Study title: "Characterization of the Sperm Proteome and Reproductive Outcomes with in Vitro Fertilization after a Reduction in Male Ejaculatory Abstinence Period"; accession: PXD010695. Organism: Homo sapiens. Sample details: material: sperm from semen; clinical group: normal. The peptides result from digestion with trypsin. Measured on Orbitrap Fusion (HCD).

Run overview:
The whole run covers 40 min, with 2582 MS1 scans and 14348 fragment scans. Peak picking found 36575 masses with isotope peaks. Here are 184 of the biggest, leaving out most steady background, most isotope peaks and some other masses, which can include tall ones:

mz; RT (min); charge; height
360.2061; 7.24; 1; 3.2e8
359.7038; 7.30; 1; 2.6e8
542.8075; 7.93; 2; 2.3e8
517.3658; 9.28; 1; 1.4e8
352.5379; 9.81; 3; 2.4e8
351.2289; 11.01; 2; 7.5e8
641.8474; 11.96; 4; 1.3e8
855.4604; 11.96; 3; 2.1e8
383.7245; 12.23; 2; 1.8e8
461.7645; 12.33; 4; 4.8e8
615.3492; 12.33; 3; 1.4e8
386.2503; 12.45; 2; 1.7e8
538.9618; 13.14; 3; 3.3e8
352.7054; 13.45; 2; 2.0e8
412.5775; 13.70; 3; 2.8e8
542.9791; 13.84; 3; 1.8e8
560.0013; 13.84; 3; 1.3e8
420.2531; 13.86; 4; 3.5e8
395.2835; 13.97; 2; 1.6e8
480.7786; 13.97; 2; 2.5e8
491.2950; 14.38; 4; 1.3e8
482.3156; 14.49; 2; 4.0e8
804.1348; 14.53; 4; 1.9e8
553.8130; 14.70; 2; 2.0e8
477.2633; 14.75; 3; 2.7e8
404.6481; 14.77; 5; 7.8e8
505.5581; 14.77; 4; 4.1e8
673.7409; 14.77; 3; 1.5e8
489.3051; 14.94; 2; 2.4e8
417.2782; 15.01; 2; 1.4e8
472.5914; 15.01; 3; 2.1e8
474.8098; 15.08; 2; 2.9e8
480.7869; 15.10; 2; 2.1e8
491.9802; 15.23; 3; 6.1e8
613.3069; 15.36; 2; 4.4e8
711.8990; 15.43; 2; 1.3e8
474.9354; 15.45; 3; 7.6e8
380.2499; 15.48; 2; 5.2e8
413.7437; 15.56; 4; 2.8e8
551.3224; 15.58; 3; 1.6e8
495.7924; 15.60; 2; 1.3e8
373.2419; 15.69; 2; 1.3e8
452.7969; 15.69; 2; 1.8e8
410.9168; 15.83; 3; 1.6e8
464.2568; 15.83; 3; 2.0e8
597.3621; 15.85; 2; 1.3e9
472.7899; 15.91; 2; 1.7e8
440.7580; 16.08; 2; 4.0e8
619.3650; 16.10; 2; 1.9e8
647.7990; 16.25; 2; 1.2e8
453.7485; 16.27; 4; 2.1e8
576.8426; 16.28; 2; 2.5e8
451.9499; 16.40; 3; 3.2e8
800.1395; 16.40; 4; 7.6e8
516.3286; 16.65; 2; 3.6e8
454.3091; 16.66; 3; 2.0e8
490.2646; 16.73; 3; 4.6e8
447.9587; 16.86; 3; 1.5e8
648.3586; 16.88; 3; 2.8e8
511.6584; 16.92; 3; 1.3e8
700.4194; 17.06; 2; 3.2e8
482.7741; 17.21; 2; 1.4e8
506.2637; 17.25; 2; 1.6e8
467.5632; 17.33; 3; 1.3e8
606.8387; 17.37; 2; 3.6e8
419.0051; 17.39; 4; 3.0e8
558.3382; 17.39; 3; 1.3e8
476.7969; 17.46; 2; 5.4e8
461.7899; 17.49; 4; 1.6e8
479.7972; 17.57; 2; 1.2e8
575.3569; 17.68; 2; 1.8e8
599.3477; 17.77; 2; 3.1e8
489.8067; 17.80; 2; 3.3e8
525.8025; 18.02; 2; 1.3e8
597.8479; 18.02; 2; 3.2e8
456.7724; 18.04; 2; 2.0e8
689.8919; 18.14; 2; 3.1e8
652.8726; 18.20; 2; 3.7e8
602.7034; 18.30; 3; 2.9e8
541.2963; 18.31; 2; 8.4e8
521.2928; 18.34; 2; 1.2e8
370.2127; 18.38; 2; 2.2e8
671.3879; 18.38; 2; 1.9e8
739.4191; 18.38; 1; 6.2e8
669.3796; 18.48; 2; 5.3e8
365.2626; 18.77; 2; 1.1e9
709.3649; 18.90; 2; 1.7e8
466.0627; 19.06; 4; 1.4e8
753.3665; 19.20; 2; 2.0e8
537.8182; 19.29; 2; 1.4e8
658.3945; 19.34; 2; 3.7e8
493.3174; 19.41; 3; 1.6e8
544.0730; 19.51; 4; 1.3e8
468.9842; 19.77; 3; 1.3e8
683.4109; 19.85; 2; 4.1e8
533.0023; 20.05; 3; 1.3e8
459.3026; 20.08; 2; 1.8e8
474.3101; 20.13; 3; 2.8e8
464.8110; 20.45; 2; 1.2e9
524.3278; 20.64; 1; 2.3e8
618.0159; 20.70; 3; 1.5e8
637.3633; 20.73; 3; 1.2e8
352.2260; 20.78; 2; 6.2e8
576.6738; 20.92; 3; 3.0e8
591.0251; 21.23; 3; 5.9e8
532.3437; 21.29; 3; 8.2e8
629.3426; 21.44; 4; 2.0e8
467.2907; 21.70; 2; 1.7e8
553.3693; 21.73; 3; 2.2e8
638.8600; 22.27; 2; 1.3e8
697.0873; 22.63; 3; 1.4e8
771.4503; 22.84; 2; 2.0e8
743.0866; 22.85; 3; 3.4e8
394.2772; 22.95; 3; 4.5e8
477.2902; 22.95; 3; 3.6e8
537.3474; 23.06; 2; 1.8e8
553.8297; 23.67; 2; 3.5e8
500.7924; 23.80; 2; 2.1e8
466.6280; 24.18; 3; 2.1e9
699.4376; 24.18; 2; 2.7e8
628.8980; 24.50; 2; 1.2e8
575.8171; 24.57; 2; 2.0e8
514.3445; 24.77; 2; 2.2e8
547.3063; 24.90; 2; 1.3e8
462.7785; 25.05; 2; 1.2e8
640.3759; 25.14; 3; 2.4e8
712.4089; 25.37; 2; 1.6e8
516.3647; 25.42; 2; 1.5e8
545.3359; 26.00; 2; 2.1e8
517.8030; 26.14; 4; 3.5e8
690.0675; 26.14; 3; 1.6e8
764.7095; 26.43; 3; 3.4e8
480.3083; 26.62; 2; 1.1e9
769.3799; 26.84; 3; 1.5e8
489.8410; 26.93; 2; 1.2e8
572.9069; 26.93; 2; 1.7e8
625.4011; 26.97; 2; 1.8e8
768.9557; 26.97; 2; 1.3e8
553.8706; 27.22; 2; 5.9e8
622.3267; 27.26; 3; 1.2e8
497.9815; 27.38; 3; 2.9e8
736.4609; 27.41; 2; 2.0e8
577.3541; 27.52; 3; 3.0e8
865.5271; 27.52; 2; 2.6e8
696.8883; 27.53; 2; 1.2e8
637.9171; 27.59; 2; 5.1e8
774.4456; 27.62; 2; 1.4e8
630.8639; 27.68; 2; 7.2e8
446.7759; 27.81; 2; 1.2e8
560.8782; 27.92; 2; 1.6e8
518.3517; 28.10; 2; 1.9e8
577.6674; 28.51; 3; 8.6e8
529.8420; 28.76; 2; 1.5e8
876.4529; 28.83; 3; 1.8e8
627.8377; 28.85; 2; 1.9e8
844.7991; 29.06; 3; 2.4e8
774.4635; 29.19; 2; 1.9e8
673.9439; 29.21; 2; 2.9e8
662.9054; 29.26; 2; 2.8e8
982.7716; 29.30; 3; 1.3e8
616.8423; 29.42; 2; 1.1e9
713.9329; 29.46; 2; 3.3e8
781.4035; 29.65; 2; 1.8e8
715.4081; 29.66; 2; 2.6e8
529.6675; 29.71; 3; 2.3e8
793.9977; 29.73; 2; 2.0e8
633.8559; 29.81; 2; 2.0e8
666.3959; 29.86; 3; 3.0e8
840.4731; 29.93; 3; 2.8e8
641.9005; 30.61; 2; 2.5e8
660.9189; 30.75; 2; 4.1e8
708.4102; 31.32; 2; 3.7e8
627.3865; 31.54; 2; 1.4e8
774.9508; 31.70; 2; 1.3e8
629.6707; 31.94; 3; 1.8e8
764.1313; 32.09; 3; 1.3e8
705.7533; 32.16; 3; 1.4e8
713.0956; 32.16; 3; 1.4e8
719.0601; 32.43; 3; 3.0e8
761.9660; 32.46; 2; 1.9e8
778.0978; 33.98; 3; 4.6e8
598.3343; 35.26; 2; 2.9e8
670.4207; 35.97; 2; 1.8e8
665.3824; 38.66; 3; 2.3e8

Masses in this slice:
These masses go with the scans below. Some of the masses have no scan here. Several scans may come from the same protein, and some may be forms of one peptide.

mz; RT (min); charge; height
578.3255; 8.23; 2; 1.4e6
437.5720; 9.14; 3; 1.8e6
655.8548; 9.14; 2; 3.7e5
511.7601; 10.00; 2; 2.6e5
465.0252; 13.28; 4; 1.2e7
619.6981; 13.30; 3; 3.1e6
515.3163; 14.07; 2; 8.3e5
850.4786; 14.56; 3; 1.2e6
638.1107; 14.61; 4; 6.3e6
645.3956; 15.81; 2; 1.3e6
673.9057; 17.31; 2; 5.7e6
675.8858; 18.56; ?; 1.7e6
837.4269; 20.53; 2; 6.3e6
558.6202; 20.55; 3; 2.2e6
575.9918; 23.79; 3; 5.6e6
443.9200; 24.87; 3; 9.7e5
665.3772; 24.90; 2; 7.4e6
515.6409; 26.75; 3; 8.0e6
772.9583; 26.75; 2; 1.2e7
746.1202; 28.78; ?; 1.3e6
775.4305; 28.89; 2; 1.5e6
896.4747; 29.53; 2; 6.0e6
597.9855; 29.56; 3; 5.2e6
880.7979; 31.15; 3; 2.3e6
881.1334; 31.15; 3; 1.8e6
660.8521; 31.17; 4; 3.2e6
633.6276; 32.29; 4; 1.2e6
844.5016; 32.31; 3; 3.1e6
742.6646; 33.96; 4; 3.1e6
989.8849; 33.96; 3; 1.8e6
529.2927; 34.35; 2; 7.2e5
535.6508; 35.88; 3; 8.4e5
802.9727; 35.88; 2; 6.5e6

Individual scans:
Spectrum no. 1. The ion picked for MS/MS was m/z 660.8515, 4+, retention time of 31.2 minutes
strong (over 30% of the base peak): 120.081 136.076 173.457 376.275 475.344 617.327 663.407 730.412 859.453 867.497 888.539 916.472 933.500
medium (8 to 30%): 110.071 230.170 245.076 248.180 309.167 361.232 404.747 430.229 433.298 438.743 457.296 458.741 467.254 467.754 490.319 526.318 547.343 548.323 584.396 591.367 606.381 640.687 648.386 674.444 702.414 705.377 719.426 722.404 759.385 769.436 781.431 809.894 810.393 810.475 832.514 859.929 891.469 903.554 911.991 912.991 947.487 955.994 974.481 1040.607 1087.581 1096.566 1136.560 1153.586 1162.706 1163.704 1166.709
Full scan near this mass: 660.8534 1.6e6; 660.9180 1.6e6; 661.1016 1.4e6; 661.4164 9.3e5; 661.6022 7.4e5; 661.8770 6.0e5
Candidates:
1. (tmt)-LNC(cam)IEDEGGQALAHALQTNK(tmt) [99%]
Source protein: Dynein regulatory complex subunit 5 (TCTE1, Q5JU00)
Annotated peaks: imm H 110.07, cleaved tag 230.17, y1 376.28, b2 457.30, y2 490.32, y3 591.37, b3 617.33, y10^2 648.39, a4 702.41, y4 719.43, b4 730.41, y13^2 769.44, y5 832.51, b5 859.45, y15^2 891.47, y6 903.55, y16-NH3^2 947.49, y16^2 955.99, b6 974.48, y7 1040.61

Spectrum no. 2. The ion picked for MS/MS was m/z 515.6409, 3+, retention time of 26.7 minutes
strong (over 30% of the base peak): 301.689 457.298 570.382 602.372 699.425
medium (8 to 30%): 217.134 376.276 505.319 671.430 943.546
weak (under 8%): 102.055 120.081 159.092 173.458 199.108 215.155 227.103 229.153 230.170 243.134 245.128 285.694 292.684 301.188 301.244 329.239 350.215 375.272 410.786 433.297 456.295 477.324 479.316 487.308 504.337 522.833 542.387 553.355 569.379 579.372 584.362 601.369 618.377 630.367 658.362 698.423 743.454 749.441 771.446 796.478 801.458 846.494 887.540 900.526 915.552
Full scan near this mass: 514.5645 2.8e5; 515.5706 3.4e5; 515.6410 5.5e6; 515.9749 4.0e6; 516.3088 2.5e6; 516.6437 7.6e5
Candidates:
1. (tmt)-VQLEPFPEK(tmt) [99%]
Source protein: Deoxyguanosine kinase, mitochondrial (DGUOK, Q16854)
Annotated peaks: imm E 102.06, imm F 120.08, EP-CO internal 199.11, PF-CO internal 217.13, EP internal 227.10, cleaved tag 230.17, LE internal 243.13, PF internal 245.13, y3-H2O^2 292.68, a1 301.24, y3^2 301.69, b1 329.24, y1 376.28, b2 457.30, y2-H2O 487.31, y2 505.32, a3 542.39, b3-NH3 553.36, b3 570.38, y3-H2O 584.36, y3 602.37, a4 671.43, b4 699.43, y4 749.44, b5 796.48, y5 846.49, a6 915.55, b6 943.55

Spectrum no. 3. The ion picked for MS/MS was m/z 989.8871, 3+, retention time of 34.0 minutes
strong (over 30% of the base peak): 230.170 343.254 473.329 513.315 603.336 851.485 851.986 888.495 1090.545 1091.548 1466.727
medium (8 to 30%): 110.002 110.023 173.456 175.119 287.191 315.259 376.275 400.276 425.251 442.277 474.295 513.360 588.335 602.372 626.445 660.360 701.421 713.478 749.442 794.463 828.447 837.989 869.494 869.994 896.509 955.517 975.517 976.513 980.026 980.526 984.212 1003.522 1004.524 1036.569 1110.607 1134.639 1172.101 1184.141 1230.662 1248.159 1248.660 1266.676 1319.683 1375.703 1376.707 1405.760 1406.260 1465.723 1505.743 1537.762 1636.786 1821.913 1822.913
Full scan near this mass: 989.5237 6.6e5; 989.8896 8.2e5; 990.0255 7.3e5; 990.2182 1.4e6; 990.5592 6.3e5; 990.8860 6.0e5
Candidates:
1. (tmt)-GLLLSC(cam)IEDK(tmt)NPC(cam)IFFEPK(tmt) [90%]
Source protein: 2-oxoisovalerate dehydrogenase subunit beta, mitochondrial (BCKDHB, P21953)
Annotated peaks: cleaved tag 230.17, b1 287.19, y1 376.28, b2 400.28, y2 473.33, b3 513.36, y3 602.37, b4 626.45, b5 713.48, y4 749.44, b10^2 794.46, b11^2 851.49, b11^2+i 851.99, y10^2 869.49, y10^2+i 869.99, y5 896.51, b13^2 980.03, b13^2+i 980.53, parent-NH3^3 984.21, b14^2 1036.57, b9 1230.66, b17^2 1248.16, y8-H2O 1248.66, y8 1266.68

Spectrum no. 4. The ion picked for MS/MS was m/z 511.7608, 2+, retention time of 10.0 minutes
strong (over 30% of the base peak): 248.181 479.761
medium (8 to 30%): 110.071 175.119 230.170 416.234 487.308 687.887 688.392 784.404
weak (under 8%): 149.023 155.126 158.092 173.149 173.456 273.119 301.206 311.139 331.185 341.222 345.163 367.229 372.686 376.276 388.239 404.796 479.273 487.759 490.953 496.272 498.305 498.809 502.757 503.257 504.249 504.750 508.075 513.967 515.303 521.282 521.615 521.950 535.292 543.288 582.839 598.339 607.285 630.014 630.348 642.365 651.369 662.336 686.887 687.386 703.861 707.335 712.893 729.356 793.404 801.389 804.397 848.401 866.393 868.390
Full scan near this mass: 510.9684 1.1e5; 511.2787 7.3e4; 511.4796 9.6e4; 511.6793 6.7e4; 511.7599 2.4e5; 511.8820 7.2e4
Candidates:
1. (tmt)-ADVM(ox)ADR [95%]
Source protein: NAD-dependent protein deacetylase sirtuin-3, mitochondrial (SIRT3, Q9NTG7)
Annotated peaks: y1-NH3 158.09, y1 175.12, cleaved tag 230.17, y2-NH3 273.12, b1 301.21, a2 388.24, b2 416.23, parent-CH4SO^2 479.76, a3 487.31, parent-H2O^2 502.76, b3 515.30, y5-CH4SO 543.29, b4-CH4SO 598.34, y5 607.29, b4 662.34, b6-CH4SO 784.40, b6 848.40

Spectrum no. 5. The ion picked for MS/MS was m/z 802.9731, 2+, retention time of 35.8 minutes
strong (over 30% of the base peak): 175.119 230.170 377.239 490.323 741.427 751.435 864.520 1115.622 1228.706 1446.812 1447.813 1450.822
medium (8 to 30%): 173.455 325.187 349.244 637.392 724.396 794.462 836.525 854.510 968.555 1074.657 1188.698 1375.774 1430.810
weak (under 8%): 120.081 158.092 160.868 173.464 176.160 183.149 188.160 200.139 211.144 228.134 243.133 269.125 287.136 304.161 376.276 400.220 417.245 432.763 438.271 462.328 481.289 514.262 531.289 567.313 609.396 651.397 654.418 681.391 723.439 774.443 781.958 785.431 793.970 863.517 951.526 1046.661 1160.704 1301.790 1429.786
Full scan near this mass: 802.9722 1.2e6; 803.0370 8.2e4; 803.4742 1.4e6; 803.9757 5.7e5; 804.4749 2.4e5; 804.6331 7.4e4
Candidates:
1. (tmt)-FLFNLPLNIER [99%]
Source protein: Exocyst complex component 2 (EXOC2, Q96KP1)
Annotated peaks: imm F 120.08, y1-NH3 158.09, y1 175.12, LP-CO internal 183.15, NL-CO internal 200.14, LP internal 211.14, NL internal 228.13, cleaved tag 230.17, IE internal 243.13, y2-NH3 287.14, y2 304.16, NLP internal 325.19, a1 349.24, b1 377.24, y3-NH3 400.22, y3 417.25, NLPL internal 438.27, a2 462.33, b2 490.32, y4-NH3 514.26, y4 531.29, PLNIE internal 567.31, a3 609.40, b3 637.39, a4 723.44, y6-NH3 724.40, y6 741.43, b4 751.44, parent-H2O^2 793.97, parent-NH3^2 794.46, a5 836.53, y7 854.51, b5 864.52, y8-NH3 951.53, y8 968.56, a7 1046.66, b7 1074.66, y9 1115.62, a8 1160.70, b8 1188.70, y10 1228.71, b9 1301.79

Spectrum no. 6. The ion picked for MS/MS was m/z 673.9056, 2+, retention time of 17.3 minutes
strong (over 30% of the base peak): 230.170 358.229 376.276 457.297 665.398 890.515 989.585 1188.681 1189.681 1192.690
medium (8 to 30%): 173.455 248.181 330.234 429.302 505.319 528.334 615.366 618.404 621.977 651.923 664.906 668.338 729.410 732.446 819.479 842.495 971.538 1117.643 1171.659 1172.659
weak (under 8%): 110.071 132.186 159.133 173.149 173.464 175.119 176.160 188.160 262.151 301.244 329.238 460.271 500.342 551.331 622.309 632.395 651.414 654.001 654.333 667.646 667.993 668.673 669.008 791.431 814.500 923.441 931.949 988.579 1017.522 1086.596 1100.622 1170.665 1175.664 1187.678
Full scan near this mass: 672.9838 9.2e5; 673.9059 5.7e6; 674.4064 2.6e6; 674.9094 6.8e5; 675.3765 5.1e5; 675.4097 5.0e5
Candidates:
1. (tmt)-QVASNLEK(tmt) [99%]
Source protein: Myosin-10 (MYH10, P35580)
Annotated peaks: cleaved tag 230.17, a1 330.23, b1 358.23, y1 376.28, a2 429.30, b2 457.30, a3 500.34, y2 505.32, b3 528.33, b4 615.37, y3 618.40, parent-H2O^2 664.91, parent-NH3^2 665.40, b5 729.41, y4 732.45, a6 814.50, y5 819.48, b6 842.50, y6 890.52, b7 971.54, y7 989.59

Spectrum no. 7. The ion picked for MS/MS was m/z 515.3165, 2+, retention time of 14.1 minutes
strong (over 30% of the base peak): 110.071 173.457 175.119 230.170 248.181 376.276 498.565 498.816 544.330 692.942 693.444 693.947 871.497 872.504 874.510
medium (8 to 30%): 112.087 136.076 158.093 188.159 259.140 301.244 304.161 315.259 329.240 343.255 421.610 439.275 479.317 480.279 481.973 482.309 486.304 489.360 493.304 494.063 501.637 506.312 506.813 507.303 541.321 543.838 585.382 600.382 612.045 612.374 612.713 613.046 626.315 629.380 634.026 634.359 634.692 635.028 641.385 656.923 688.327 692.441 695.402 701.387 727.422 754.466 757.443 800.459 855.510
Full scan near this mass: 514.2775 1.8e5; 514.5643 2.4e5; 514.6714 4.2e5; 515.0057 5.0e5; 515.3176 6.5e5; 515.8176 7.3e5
Candidates:
1. (tmt)-VSQPLTR [90%]
Source protein: Sestrin-3 (SESN3, P58005)
Annotated peaks: imm R-NH3 112.09, y1-NH3 158.09, y1 175.12, cleaved tag 230.17, y2-NH3 259.14, a1 301.24, b1 329.24, y4 486.30, parent-H2O^2 506.31, parent-H2O^2+i 506.81, b3 544.33, b4 641.39, y6 701.39, b5 754.47, b6 855.51

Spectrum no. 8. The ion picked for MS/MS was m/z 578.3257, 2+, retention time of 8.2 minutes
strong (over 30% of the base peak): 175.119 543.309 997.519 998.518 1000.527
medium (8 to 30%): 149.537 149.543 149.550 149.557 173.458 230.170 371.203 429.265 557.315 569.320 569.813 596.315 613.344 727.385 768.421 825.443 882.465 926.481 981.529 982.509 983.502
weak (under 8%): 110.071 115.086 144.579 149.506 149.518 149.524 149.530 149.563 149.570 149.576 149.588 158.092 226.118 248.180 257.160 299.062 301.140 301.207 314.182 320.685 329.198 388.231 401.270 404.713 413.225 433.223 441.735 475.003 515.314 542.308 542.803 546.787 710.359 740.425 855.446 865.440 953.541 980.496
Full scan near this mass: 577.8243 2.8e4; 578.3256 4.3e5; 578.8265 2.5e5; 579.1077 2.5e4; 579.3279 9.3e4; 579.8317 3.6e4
Candidates:
1. (tmt)-QAGAPNNVR [40%]
2. (tmt)-AQGAPNNVR [20%]
These differ by one swap of neighbours.
Source protein: Isoform 5 of Krueppel-like factor 4 (KLF4, O43474-6), if the peptide is right
Annotated peaks (best match): y1-NH3 158.09, y1 175.12, GAP internal 226.12, cleaved tag 230.17, y2-NH3 257.16, y3-NH3 371.20, y3 388.23, a2 401.27, b2 429.27, parent-H2O^2 569.32, parent-NH3^2 569.81, y7-NH3 710.36, y7 727.39, a6 740.43, b6 768.42, b7-NH3 865.44, b7 882.47, a8 953.54, b8 981.53

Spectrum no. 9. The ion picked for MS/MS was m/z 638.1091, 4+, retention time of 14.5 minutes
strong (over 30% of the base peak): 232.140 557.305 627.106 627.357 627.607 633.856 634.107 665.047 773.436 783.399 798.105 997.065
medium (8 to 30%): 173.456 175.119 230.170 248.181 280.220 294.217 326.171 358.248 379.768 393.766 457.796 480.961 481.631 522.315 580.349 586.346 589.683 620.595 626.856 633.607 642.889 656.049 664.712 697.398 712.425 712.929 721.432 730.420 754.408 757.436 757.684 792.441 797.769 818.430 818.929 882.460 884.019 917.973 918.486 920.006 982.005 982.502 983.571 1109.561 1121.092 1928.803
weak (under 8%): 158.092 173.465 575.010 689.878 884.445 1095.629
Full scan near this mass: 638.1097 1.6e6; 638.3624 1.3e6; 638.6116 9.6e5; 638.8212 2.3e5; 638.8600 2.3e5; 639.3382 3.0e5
Candidates:
1. (tmt)-K(tmt)QAQEQLRPQTPEPVEGR [99%]
Source protein: Radial spoke head protein 3 homolog (RSPH3, Q86UC2)
Annotated peaks: y1-NH3 158.09, y1 175.12, cleaved tag 230.17, y2 232.14, b1^2 294.22, EPV internal 326.17, b2^2 358.25, b3^2 393.77, b4^2 457.80, b8^3 480.96, b5^2 522.32, y5 557.31, b6^2 586.35, b11^3 589.68, parent-H2O^4 633.61, parent-NH3^4 633.86, parent-NH3^4+i 634.11, b7^2 642.89, b13^3 665.05, y12^2 689.88, b14^3 697.40, b8-NH3^2 712.43, b8-NH3^2+i 712.93, b15^3 730.42, b16^3 773.44, y7 783.40, b17^3 792.44, y14^2 818.43, y14^2+i 818.93, y15^2 882.46, b11^2 884.02, y8 884.45, y16^2 917.97, y17^2 982.01, y17^2+i 982.50, b13^2 997.07, y10 1109.56

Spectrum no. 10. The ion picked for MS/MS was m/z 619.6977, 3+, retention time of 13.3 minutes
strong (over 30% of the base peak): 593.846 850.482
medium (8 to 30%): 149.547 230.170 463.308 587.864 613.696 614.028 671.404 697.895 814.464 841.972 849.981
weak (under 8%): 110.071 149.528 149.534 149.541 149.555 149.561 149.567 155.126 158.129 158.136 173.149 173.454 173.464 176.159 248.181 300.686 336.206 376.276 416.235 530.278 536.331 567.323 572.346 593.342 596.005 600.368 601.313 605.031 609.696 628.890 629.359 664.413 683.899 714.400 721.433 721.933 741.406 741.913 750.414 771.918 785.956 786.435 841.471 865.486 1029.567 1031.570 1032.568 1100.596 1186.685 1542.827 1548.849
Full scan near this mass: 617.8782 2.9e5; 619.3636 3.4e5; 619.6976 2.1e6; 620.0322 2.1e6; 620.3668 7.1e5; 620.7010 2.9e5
Candidates:
1. (tmt)-GENALK(tmt)DAHSK(tmt) [99%]
Source protein: Keratin, type II cytoskeletal 4 (KRT4, P19013) (or a close relative), a common contaminant
Annotated peaks: imm H 110.07, cleaved tag 230.17, y3^2 300.69, y4^2 336.21, y1 376.28, b2 416.24, y2 463.31, b3 530.28, b6^2 536.33, y6^2 572.35, b7^2 593.85, y3 600.37, b4 601.31, parent-H2O^3 613.70, parent-NH3^3 614.03, y7^2 628.89, b8^2 629.36, y8^2 664.41, y4 671.40, b9^2 697.90, b5 714.40, y9^2 721.43, y9^2+i 721.93, b10^2 741.41, b10^2+i 741.91, y10^2 785.96, y5 786.44, b7 1186.69

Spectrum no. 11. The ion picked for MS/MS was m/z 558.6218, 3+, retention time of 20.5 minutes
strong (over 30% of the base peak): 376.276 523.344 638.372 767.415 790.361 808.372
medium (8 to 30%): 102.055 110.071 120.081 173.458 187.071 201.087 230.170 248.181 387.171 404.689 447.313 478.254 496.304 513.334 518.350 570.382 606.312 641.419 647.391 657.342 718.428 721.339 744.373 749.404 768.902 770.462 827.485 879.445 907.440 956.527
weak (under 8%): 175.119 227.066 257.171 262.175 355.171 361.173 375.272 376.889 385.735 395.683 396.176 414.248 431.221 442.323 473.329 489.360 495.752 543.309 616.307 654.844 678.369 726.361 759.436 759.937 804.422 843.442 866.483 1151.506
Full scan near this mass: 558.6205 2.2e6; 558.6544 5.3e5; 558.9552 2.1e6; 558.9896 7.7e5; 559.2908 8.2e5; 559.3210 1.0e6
Candidates:
1. (tmt)-TM(ox)QDSVEDFK(tmt) [99%]
Source protein: Keratin, type II cytoskeletal 4 (KRT4, P19013) (or a close relative), a common contaminant
Annotated peaks: imm E 102.06, imm F 120.08, cleaved tag 230.17, y2^2 262.18, y1 376.28, b2 478.25, y2 523.34, b3 606.31, y3 638.37, b4-CH4SO 657.34, b4 721.34, b5-CH4SO 744.37, y4-H2O 749.40, y4 767.42, b5-H2O 790.36, b5 808.37, b6-CH4SO 843.44, y5 866.48, a6 879.45, b6 907.44, b8 1151.51
Looks chimeric with: (tmt)-IVQAEGEAEAAK(tmt) (3+), giving b2 442.32, y2 447.31, y3 518.35, b3 570.38, b4 641.42, y4 647.39, y5 718.43, b5 770.46, b6 827.49, b7 956.53

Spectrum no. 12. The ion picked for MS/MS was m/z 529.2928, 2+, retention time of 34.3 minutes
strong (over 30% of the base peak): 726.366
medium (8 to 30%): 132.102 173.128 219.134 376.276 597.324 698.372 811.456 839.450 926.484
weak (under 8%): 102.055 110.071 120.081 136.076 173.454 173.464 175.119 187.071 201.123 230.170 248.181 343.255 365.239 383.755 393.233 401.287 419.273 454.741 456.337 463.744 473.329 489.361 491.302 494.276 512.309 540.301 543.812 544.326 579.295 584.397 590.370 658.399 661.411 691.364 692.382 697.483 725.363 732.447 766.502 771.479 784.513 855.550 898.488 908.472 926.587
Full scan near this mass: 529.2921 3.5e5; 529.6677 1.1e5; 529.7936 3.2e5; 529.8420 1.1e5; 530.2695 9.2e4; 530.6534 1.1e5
Candidates: no reliable match
A peptide near this m/z would explain some peaks: (tmt)-LLQLSAAAVDK(tmt) (3+), giving y1 376.28, b2 456.34, y2 491.30, b3 584.40, y3 590.37, y4 661.41, b4 697.48, y5 732.45, b5 784.51, b6 855.55, b7 926.59

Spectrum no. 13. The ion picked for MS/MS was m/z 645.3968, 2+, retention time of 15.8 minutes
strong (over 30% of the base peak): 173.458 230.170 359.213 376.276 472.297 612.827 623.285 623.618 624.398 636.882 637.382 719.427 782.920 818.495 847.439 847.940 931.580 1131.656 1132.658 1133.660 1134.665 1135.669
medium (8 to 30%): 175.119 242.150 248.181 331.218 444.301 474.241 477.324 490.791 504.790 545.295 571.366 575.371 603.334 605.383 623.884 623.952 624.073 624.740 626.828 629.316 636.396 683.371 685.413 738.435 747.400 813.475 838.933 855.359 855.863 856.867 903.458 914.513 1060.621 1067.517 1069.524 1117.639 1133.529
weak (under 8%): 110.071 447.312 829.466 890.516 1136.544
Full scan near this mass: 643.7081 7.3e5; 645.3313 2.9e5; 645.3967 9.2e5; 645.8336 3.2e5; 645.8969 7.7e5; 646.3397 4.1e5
Candidates:
1. (tmt)-EIVNQTK(tmt) [99%]
Source protein: Leucine-rich repeat and IQ domain-containing protein 4 (LRRIQ4, A6NIV6)
Annotated peaks: cleaved tag 230.17, a1 331.22, b1 359.21, y1 376.28, a2 444.30, b2 472.30, y2 477.32, b3 571.37, y3 605.38, parent-H2O^2 636.40, parent-NH3^2 636.88, parent-NH3^2+i 637.38, b4 685.41, y4 719.43, b5 813.48, y5 818.50, b6 914.51, y6 931.58

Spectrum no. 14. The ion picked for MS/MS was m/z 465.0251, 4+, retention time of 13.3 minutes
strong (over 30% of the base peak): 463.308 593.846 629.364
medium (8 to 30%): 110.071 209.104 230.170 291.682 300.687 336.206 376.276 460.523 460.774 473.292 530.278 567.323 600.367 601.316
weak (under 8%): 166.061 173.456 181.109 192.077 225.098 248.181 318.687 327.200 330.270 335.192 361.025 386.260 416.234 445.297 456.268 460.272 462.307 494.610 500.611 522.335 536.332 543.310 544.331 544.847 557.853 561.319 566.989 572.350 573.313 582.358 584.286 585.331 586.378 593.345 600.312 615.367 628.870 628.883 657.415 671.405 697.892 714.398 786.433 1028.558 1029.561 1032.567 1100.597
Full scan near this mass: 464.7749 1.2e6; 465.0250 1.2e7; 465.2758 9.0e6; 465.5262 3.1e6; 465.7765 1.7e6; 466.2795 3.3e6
Same neutral mass as scan 10, at another charge and at about the same time. The peaks in common include scan 10's y1, y2, y3, y3^2, y4, y4^2, y5 and y6^2.
Candidates:
1. (tmt)-GENALK(tmt)DAHSK(tmt) [99%]
Source protein: Keratin, type II cytoskeletal 4 (KRT4, P19013) (or a close relative), a common contaminant
Annotated peaks: imm H 110.07, AH-CO internal 181.11, AH internal 209.10, HS internal 225.10, cleaved tag 230.17, y3-H2O^2 291.68, y3^2 300.69, y4-H2O^2 327.20, y4^2 336.21, y1 376.28, b2 416.23, y2-H2O 445.30, parent-H2O^4 460.52, parent-NH3^4 460.77, y2 463.31, K(tmt)D internal 473.29, b10^3 494.61, b3 530.28, b6^2 536.33, K(tmt)DA internal 544.33, y6^2 572.35, y3-H2O 582.36, b4-NH3 584.29, b7-NH3^2 585.33, LK(tmt)D internal 586.38, b7^2 593.85, y3 600.37, b4 601.32, b8^2 629.36, ALK(tmt)D internal 657.42, y4 671.41, b9^2 697.89, b5 714.40, y5 786.43

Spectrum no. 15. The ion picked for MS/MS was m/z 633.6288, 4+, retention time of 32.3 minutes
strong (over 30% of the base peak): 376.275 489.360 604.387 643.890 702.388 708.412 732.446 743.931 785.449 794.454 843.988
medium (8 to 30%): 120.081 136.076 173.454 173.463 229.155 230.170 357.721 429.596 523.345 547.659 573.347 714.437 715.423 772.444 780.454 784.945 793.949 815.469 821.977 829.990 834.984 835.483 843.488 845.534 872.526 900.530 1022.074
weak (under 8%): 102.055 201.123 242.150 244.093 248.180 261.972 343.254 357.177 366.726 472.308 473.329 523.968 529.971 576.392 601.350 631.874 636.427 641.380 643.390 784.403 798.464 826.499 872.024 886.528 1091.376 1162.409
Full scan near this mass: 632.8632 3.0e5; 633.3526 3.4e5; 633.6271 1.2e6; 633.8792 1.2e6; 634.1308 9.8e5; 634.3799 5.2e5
Candidates:
1. (tmt)-LTEELNK(tmt)EATVIQDLK(tmt) [99%]
Source protein: Early endosome antigen 1 (EEA1, Q15075)
Annotated peaks: imm E 102.06, TV internal 201.12, cleaved tag 230.17, IQ internal 242.15, QD internal 244.09, b1 343.25, ELN internal 357.18, y4-H2O^2 357.72, y4^2 366.73, y1 376.28, NK(tmt) internal 472.31, y2 489.36, b3 573.35, NK(tmt)E internal 601.35, y3 604.39, b7^2 643.89, b4 702.39, b8^2 708.41, y4-H2O 714.44, y4-NH3 715.42, y4 732.45, b9^2 743.93, b10-H2O^2 785.45, b10^2 794.45, b5 815.47, b11-H2O^2 834.98, b11-H2O^2+i 835.48, b11^2 843.99, y5 845.53, b12^2 900.53, b14^2 1022.07

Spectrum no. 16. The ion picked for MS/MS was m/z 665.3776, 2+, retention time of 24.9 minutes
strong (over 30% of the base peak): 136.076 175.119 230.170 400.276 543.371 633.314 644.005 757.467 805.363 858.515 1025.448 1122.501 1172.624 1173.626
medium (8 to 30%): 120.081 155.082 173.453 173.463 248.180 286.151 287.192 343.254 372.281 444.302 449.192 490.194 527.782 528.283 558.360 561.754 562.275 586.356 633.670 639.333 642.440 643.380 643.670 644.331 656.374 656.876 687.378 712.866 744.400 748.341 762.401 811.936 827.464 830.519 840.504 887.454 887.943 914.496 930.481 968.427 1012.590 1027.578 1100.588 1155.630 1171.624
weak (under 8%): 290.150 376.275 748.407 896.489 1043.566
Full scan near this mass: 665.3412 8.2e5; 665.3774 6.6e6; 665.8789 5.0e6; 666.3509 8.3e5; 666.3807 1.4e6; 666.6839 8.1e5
Candidates:
1. (tmt)-GLWGPSSLQR [99%]
Source protein: Uncharacterized protein C1orf202 (C1orf202, A0A1W2PPE3)
Annotated peaks: y1 175.12, cleaved tag 230.17, y2-NH3 286.15, b1 287.19, a2 372.28, b2 400.28, a3 558.36, b3 586.36, b4 643.38, parent-H2O^2 656.37, parent-H2O^2+i 656.88, y6 687.38, y7 744.40, b6 827.46, b7-H2O 896.49, b7 914.50, y8 930.48, b8 1027.58, y9 1043.57, b9 1155.63

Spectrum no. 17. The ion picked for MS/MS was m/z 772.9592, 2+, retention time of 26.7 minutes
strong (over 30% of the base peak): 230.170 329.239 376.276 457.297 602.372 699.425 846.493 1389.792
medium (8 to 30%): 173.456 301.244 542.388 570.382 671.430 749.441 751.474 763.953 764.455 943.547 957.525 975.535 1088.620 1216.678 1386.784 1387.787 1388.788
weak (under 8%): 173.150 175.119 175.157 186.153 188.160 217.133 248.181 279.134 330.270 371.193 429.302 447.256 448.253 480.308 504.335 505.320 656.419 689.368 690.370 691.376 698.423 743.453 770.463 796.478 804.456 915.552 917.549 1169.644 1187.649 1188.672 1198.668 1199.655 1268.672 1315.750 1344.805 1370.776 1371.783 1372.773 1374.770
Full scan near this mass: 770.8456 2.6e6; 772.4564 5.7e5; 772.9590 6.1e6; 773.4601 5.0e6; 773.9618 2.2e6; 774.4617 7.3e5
Same neutral mass as scan 2, in a different charge state and at about the same time. Recurring here: that scan's b4, b5, b6, y1, y2, y3, y4 and y5.
Candidates:
1. (tmt)-VQLEPFPEK(tmt) [99%]
Source protein: Deoxyguanosine kinase, mitochondrial (DGUOK, Q16854)
Annotated peaks: cleaved tag 230.17, a1 301.24, b1 329.24, QLE internal 371.19, y1 376.28, a2 429.30, b2 457.30, y2 505.32, a3 542.39, b3 570.38, y3 602.37, a4 671.43, b4 699.43, y4 749.44, parent-H2O^2 763.95, parent-H2O^2+i 764.46, b5 796.48, y5 846.49, a6 915.55, b6 943.55, y6-H2O 957.53, y6 975.54, y7 1088.62, b8 1169.64, y8-H2O 1198.67, y8-NH3 1199.66, y8 1216.68

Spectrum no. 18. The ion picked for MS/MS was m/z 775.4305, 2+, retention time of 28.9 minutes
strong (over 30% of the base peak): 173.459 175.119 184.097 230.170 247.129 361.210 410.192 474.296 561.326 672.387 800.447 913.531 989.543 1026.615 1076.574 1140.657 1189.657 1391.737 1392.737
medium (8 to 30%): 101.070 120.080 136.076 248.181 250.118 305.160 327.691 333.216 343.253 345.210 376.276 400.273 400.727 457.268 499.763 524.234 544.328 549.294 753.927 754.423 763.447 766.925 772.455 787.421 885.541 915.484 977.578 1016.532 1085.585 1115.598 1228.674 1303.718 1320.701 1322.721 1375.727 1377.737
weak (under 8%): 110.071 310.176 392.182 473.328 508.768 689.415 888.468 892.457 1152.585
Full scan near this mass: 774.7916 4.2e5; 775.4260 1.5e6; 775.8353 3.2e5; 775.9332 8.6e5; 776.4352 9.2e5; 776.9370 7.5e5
Candidates:
1. (tmt)-MLSPEQTVIFR [99%]
Source protein: von Willebrand factor A domain-containing protein 5A (VWA5A, O00534)
Annotated peaks: imm Q 101.07, imm F 120.08, y1 175.12, cleaved tag 230.17, y2-NH3 305.16, a1 333.22, b1 361.21, b2 474.30, b3 561.33, y6 763.45, parent-NH3^2 766.93, b5 787.42, b6 915.48, y8 989.54, b7 1016.53, y9 1076.57, b8 1115.60, y10 1189.66, b9 1228.67

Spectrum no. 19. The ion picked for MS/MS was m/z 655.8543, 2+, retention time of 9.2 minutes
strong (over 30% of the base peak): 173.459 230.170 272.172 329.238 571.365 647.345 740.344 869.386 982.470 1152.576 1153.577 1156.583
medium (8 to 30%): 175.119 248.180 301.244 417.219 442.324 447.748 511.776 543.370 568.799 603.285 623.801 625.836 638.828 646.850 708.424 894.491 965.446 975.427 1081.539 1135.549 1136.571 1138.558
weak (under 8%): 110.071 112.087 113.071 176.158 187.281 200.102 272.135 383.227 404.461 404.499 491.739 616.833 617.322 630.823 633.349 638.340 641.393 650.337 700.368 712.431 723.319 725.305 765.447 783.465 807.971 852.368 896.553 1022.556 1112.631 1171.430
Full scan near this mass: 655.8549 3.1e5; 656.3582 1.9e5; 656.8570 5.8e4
Candidates:
1. (tmt)-VIEHGEQNR [99%]
Source protein: Rho GTPase-activating protein 27 (ARHGAP27, Q6ZUM4)
Annotated peaks: imm H 110.07, imm R-NH3 112.09, y1 175.12, cleaved tag 230.17, y2-NH3 272.14, a1 301.24, b1 329.24, b5^2 383.23, y3 417.22, b2 442.32, b6^2 447.75, y8^2 491.74, b7^2 511.78, a3 543.37, b8^2 568.80, b3 571.37, y5 603.29, parent-H2O^2 646.85, parent-NH3^2 647.35, b4 708.42, y6-NH3 723.32, y6 740.34, b5 765.45, y7-NH3 852.37, y7 869.39, b6 894.49, y8-NH3 965.45, y8 982.47, b7 1022.56

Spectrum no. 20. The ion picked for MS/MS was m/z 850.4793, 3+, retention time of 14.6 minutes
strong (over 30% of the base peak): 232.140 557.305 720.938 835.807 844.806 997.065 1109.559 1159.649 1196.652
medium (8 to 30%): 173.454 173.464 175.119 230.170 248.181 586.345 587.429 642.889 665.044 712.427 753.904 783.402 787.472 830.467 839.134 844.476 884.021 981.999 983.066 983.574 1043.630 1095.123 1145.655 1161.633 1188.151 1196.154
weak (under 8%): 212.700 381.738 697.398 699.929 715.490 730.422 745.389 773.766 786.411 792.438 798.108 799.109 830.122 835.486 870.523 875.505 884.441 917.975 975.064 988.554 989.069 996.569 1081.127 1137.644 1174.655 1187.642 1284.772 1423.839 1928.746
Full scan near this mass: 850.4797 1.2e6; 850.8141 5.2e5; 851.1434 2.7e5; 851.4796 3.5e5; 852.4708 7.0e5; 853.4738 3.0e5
Same neutral mass as scan 9, at another charge and at about the same time. Shared peaks include scan 9's y1, y2, y5, y7, y8, y10, y16^2 and y17^2.
Candidates:
1. (tmt)-K(tmt)QAQEQLRPQTPEPVEGR [99%]
Source protein: Radial spoke head protein 3 homolog (RSPH3, Q86UC2)
Annotated peaks: y1 175.12, cleaved tag 230.17, y2 232.14, y5 557.31, b6^2 586.35, b1 587.43, b7^2 642.89, b8-NH3^2 712.43, b2 715.49, b8^2 720.94, y13-NH3^2 745.39, y13^2 753.90, y7 783.40, parent-H2O^3 844.48, parent-NH3^3 844.81, b11-NH3^2 875.51, b11^2 884.02, y8 884.44, y16^2 917.98, y17^2 982.00, b13-NH3^2 988.55, b13^2 997.07, b5 1043.63, b15^2 1095.12, y10 1109.56, b16^2 1159.65, b17^2 1188.15, b7 1284.77, b8-NH3 1423.84

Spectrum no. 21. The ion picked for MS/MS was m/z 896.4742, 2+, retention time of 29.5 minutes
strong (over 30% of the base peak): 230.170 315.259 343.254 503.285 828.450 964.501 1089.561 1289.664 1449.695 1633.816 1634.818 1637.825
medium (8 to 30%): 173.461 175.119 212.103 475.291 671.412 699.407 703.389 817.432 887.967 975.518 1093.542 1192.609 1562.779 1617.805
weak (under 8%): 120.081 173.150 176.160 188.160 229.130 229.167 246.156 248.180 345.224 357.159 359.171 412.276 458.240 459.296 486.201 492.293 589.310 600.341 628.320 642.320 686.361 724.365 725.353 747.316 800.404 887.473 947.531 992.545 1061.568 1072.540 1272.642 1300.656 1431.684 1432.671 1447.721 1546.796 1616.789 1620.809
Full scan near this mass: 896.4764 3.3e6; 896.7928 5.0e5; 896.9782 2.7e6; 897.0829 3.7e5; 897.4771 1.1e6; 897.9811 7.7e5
Candidates:
1. (tmt)-IC(cam)PVEFNPNFVAR [99%]
Source protein: Multifunctional methyltransferase subunit TRM112-like protein (TRMT112, Q9UI30)
Annotated peaks: imm F 120.08, y1 175.12, NP internal 212.10, y2-NH3 229.13, cleaved tag 230.17, y2 246.16, a1 315.26, b1 343.25, y3 345.22, C(cam)PV internal 357.16, FNP internal 359.17, PNFV internal 458.24, a2 475.29, C(cam)PVE internal 486.20, y4 492.29, b2 503.29, y5-NH3 589.31, b3 600.34, a4 671.41, y6-NH3 686.36, b4 699.41, y6 703.39, y12^2 725.35, y7-NH3 800.40, y7 817.43, b5 828.45, parent-H2O^2 887.47, parent-NH3^2 887.97, y8 964.50, b6 975.52, a7 1061.57, b7-NH3 1072.54, b7 1089.56, y9 1093.54, y10 1192.61, y11-NH3 1272.64, y11 1289.66, b9 1300.66, y12-H2O 1431.68, y12-NH3 1432.67, b10 1447.72, y12 1449.70, b11 1546.80

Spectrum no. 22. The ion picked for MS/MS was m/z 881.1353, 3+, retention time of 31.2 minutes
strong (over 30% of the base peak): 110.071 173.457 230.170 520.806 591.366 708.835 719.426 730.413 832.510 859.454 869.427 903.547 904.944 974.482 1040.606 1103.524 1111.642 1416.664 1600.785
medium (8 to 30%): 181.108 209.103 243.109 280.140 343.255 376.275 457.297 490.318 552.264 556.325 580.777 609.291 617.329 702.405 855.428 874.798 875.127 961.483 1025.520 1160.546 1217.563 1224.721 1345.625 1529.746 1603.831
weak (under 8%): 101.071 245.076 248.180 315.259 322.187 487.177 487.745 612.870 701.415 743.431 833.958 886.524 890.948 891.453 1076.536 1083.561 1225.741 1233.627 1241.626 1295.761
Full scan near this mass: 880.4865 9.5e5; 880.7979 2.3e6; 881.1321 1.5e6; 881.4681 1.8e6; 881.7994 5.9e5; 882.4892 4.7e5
Candidates:
1. (tmt)-LNC(cam)IEDEGGQALAHALQTNK(tmt) via the M+1 peak [99%]
Source protein: Dynein regulatory complex subunit 5 (TCTE1, Q5JU00)
Annotated peaks: imm Q 101.07, imm H 110.07, AH-CO internal 181.11, AH internal 209.10, cleaved tag 230.17, GGQ internal 243.11, ED internal 245.08, AHA internal 280.14, a1 315.26, LAH internal 322.19, b1 343.26, y1 376.28, b2 457.30, y2 490.32, y7^2 520.81, y8^2 556.33, y3 591.37, y9^2 612.87, b3 617.33, y4-H2O 701.42, y4-NH3 702.41, y4 719.43, b4 730.41, y5 832.51, y14^2 833.96, b5 859.45, b14^2 869.43, parent-H2O^3 874.80, parent-NH3^3 875.13, y6-NH3 886.52, y6 903.55, b15^2 904.94, b16^2 961.48, b6 974.48, b17^2 1025.52, y7 1040.61, b7 1103.52, y8 1111.64, b8 1160.55, b9 1217.56, y9 1224.72, y10 1295.76, b10 1345.63, b11 1416.66, b12 1529.75, b13 1600.79

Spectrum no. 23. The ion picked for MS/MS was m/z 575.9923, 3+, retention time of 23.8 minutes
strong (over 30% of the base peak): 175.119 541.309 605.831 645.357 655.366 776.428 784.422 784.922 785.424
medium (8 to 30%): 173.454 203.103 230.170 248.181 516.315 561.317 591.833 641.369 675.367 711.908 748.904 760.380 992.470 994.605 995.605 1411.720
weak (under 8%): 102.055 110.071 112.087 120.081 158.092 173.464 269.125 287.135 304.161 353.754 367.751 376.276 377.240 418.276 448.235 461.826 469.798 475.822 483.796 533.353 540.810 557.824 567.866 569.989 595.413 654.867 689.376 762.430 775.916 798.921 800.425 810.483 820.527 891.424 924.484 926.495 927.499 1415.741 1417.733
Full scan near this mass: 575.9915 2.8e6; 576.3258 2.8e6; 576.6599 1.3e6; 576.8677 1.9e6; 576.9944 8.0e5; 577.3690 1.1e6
Candidates:
1. (tmt)-FK(tmt)TMDEVIER [99%]
Source protein: Retinal dehydrogenase 2 (ALDH1A2, O94788)
Annotated peaks: imm E 102.06, imm R-NH3 112.09, imm F 120.08, y1-NH3 158.09, y1 175.12, cleaved tag 230.17, y2-NH3 287.14, y2 304.16, b2^2 367.75, b1 377.24, b3^2 418.28, b4^2 483.80, y4 516.32, b5^2 541.31, parent-H2O^3 569.99, b6^2 605.83, y5 645.36, b7^2 655.37, y9^2 675.37, b8^2 711.91, y6 760.38, b9^2 776.43, y7 891.42, y8 992.47

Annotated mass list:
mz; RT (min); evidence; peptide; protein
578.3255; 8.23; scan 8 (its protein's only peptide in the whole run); (tmt)-QAGAPNNVR (only a guess); KLF4, if the peptide is right (rests on one peptide)
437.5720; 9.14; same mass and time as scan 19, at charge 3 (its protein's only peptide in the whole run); (tmt)-VIEHGEQNR; ARHGAP27 (rests on one peptide)
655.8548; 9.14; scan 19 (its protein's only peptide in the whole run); (tmt)-VIEHGEQNR; ARHGAP27 (rests on one peptide)
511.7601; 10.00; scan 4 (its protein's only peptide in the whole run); (tmt)-ADVM(ox)ADR; SIRT3 (rests on one peptide)
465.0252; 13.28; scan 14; (tmt)-GENALK(tmt)DAHSK(tmt); KRT4 (or a close relative), a contaminant
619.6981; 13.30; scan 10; (tmt)-GENALK(tmt)DAHSK(tmt); KRT4 (or a close relative), a contaminant
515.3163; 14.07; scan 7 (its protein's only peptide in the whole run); (tmt)-VSQPLTR; SESN3 (rests on one peptide)
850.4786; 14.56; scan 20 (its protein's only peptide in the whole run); (tmt)-K(tmt)QAQEQLRPQTPEPVEGR; RSPH3 (rests on one peptide)
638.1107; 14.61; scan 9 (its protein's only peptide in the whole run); (tmt)-K(tmt)QAQEQLRPQTPEPVEGR; RSPH3 (rests on one peptide)
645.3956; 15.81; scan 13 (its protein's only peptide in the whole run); (tmt)-EIVNQTK(tmt); LRRIQ4 (rests on one peptide)
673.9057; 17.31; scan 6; (tmt)-QVASNLEK(tmt); MYH10
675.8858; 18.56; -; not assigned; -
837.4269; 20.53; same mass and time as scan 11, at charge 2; (tmt)-TM(ox)QDSVEDFK(tmt); KRT4 (or a close relative), a contaminant
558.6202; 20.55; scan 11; (tmt)-TM(ox)QDSVEDFK(tmt); KRT4 (or a close relative), a contaminant
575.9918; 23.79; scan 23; (tmt)-FK(tmt)TMDEVIER; ALDH1A2
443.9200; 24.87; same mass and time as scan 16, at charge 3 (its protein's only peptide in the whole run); (tmt)-GLWGPSSLQR; C1orf202 (rests on one peptide)
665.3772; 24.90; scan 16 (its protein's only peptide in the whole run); (tmt)-GLWGPSSLQR; C1orf202 (rests on one peptide)
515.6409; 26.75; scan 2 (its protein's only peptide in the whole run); (tmt)-VQLEPFPEK(tmt); DGUOK (rests on one peptide)
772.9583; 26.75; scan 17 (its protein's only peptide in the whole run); (tmt)-VQLEPFPEK(tmt); DGUOK (rests on one peptide)
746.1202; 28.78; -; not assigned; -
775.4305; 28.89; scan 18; (tmt)-MLSPEQTVIFR; VWA5A
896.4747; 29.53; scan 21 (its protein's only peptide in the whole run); (tmt)-IC(cam)PVEFNPNFVAR; TRMT112 (rests on one peptide)
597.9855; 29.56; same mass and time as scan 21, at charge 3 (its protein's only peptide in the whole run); (tmt)-IC(cam)PVEFNPNFVAR; TRMT112 (rests on one peptide)
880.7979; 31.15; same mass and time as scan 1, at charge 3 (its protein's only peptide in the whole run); (tmt)-LNC(cam)IEDEGGQALAHALQTNK(tmt); TCTE1 (rests on one peptide)
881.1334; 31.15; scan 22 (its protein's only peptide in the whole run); (tmt)-LNC(cam)IEDEGGQALAHALQTNK(tmt) via the M+1 peak; TCTE1 (rests on one peptide)
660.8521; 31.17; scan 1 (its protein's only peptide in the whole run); (tmt)-LNC(cam)IEDEGGQALAHALQTNK(tmt); TCTE1 (rests on one peptide)
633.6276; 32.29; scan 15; (tmt)-LTEELNK(tmt)EATVIQDLK(tmt); EEA1
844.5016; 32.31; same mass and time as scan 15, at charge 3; (tmt)-LTEELNK(tmt)EATVIQDLK(tmt); EEA1
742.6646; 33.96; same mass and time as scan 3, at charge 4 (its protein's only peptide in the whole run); (tmt)-GLLLSC(cam)IEDK(tmt)NPC(cam)IFFEPK(tmt); BCKDHB (rests on one peptide)
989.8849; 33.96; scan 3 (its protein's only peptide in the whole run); (tmt)-GLLLSC(cam)IEDK(tmt)NPC(cam)IFFEPK(tmt); BCKDHB (rests on one peptide)
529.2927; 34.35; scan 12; not assigned; -
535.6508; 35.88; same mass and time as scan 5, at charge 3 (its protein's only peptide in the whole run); (tmt)-FLFNLPLNIER; EXOC2 (rests on one peptide)
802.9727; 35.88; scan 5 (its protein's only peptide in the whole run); (tmt)-FLFNLPLNIER; EXOC2 (rests on one peptide)

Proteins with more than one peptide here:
- Scans 10, 11 and 14: 2 peptides of Keratin, type II cytoskeletal 4 (KRT4, P19013), a common contaminant. These scans cover residues 215-224 and 390-400 of its 520 residues.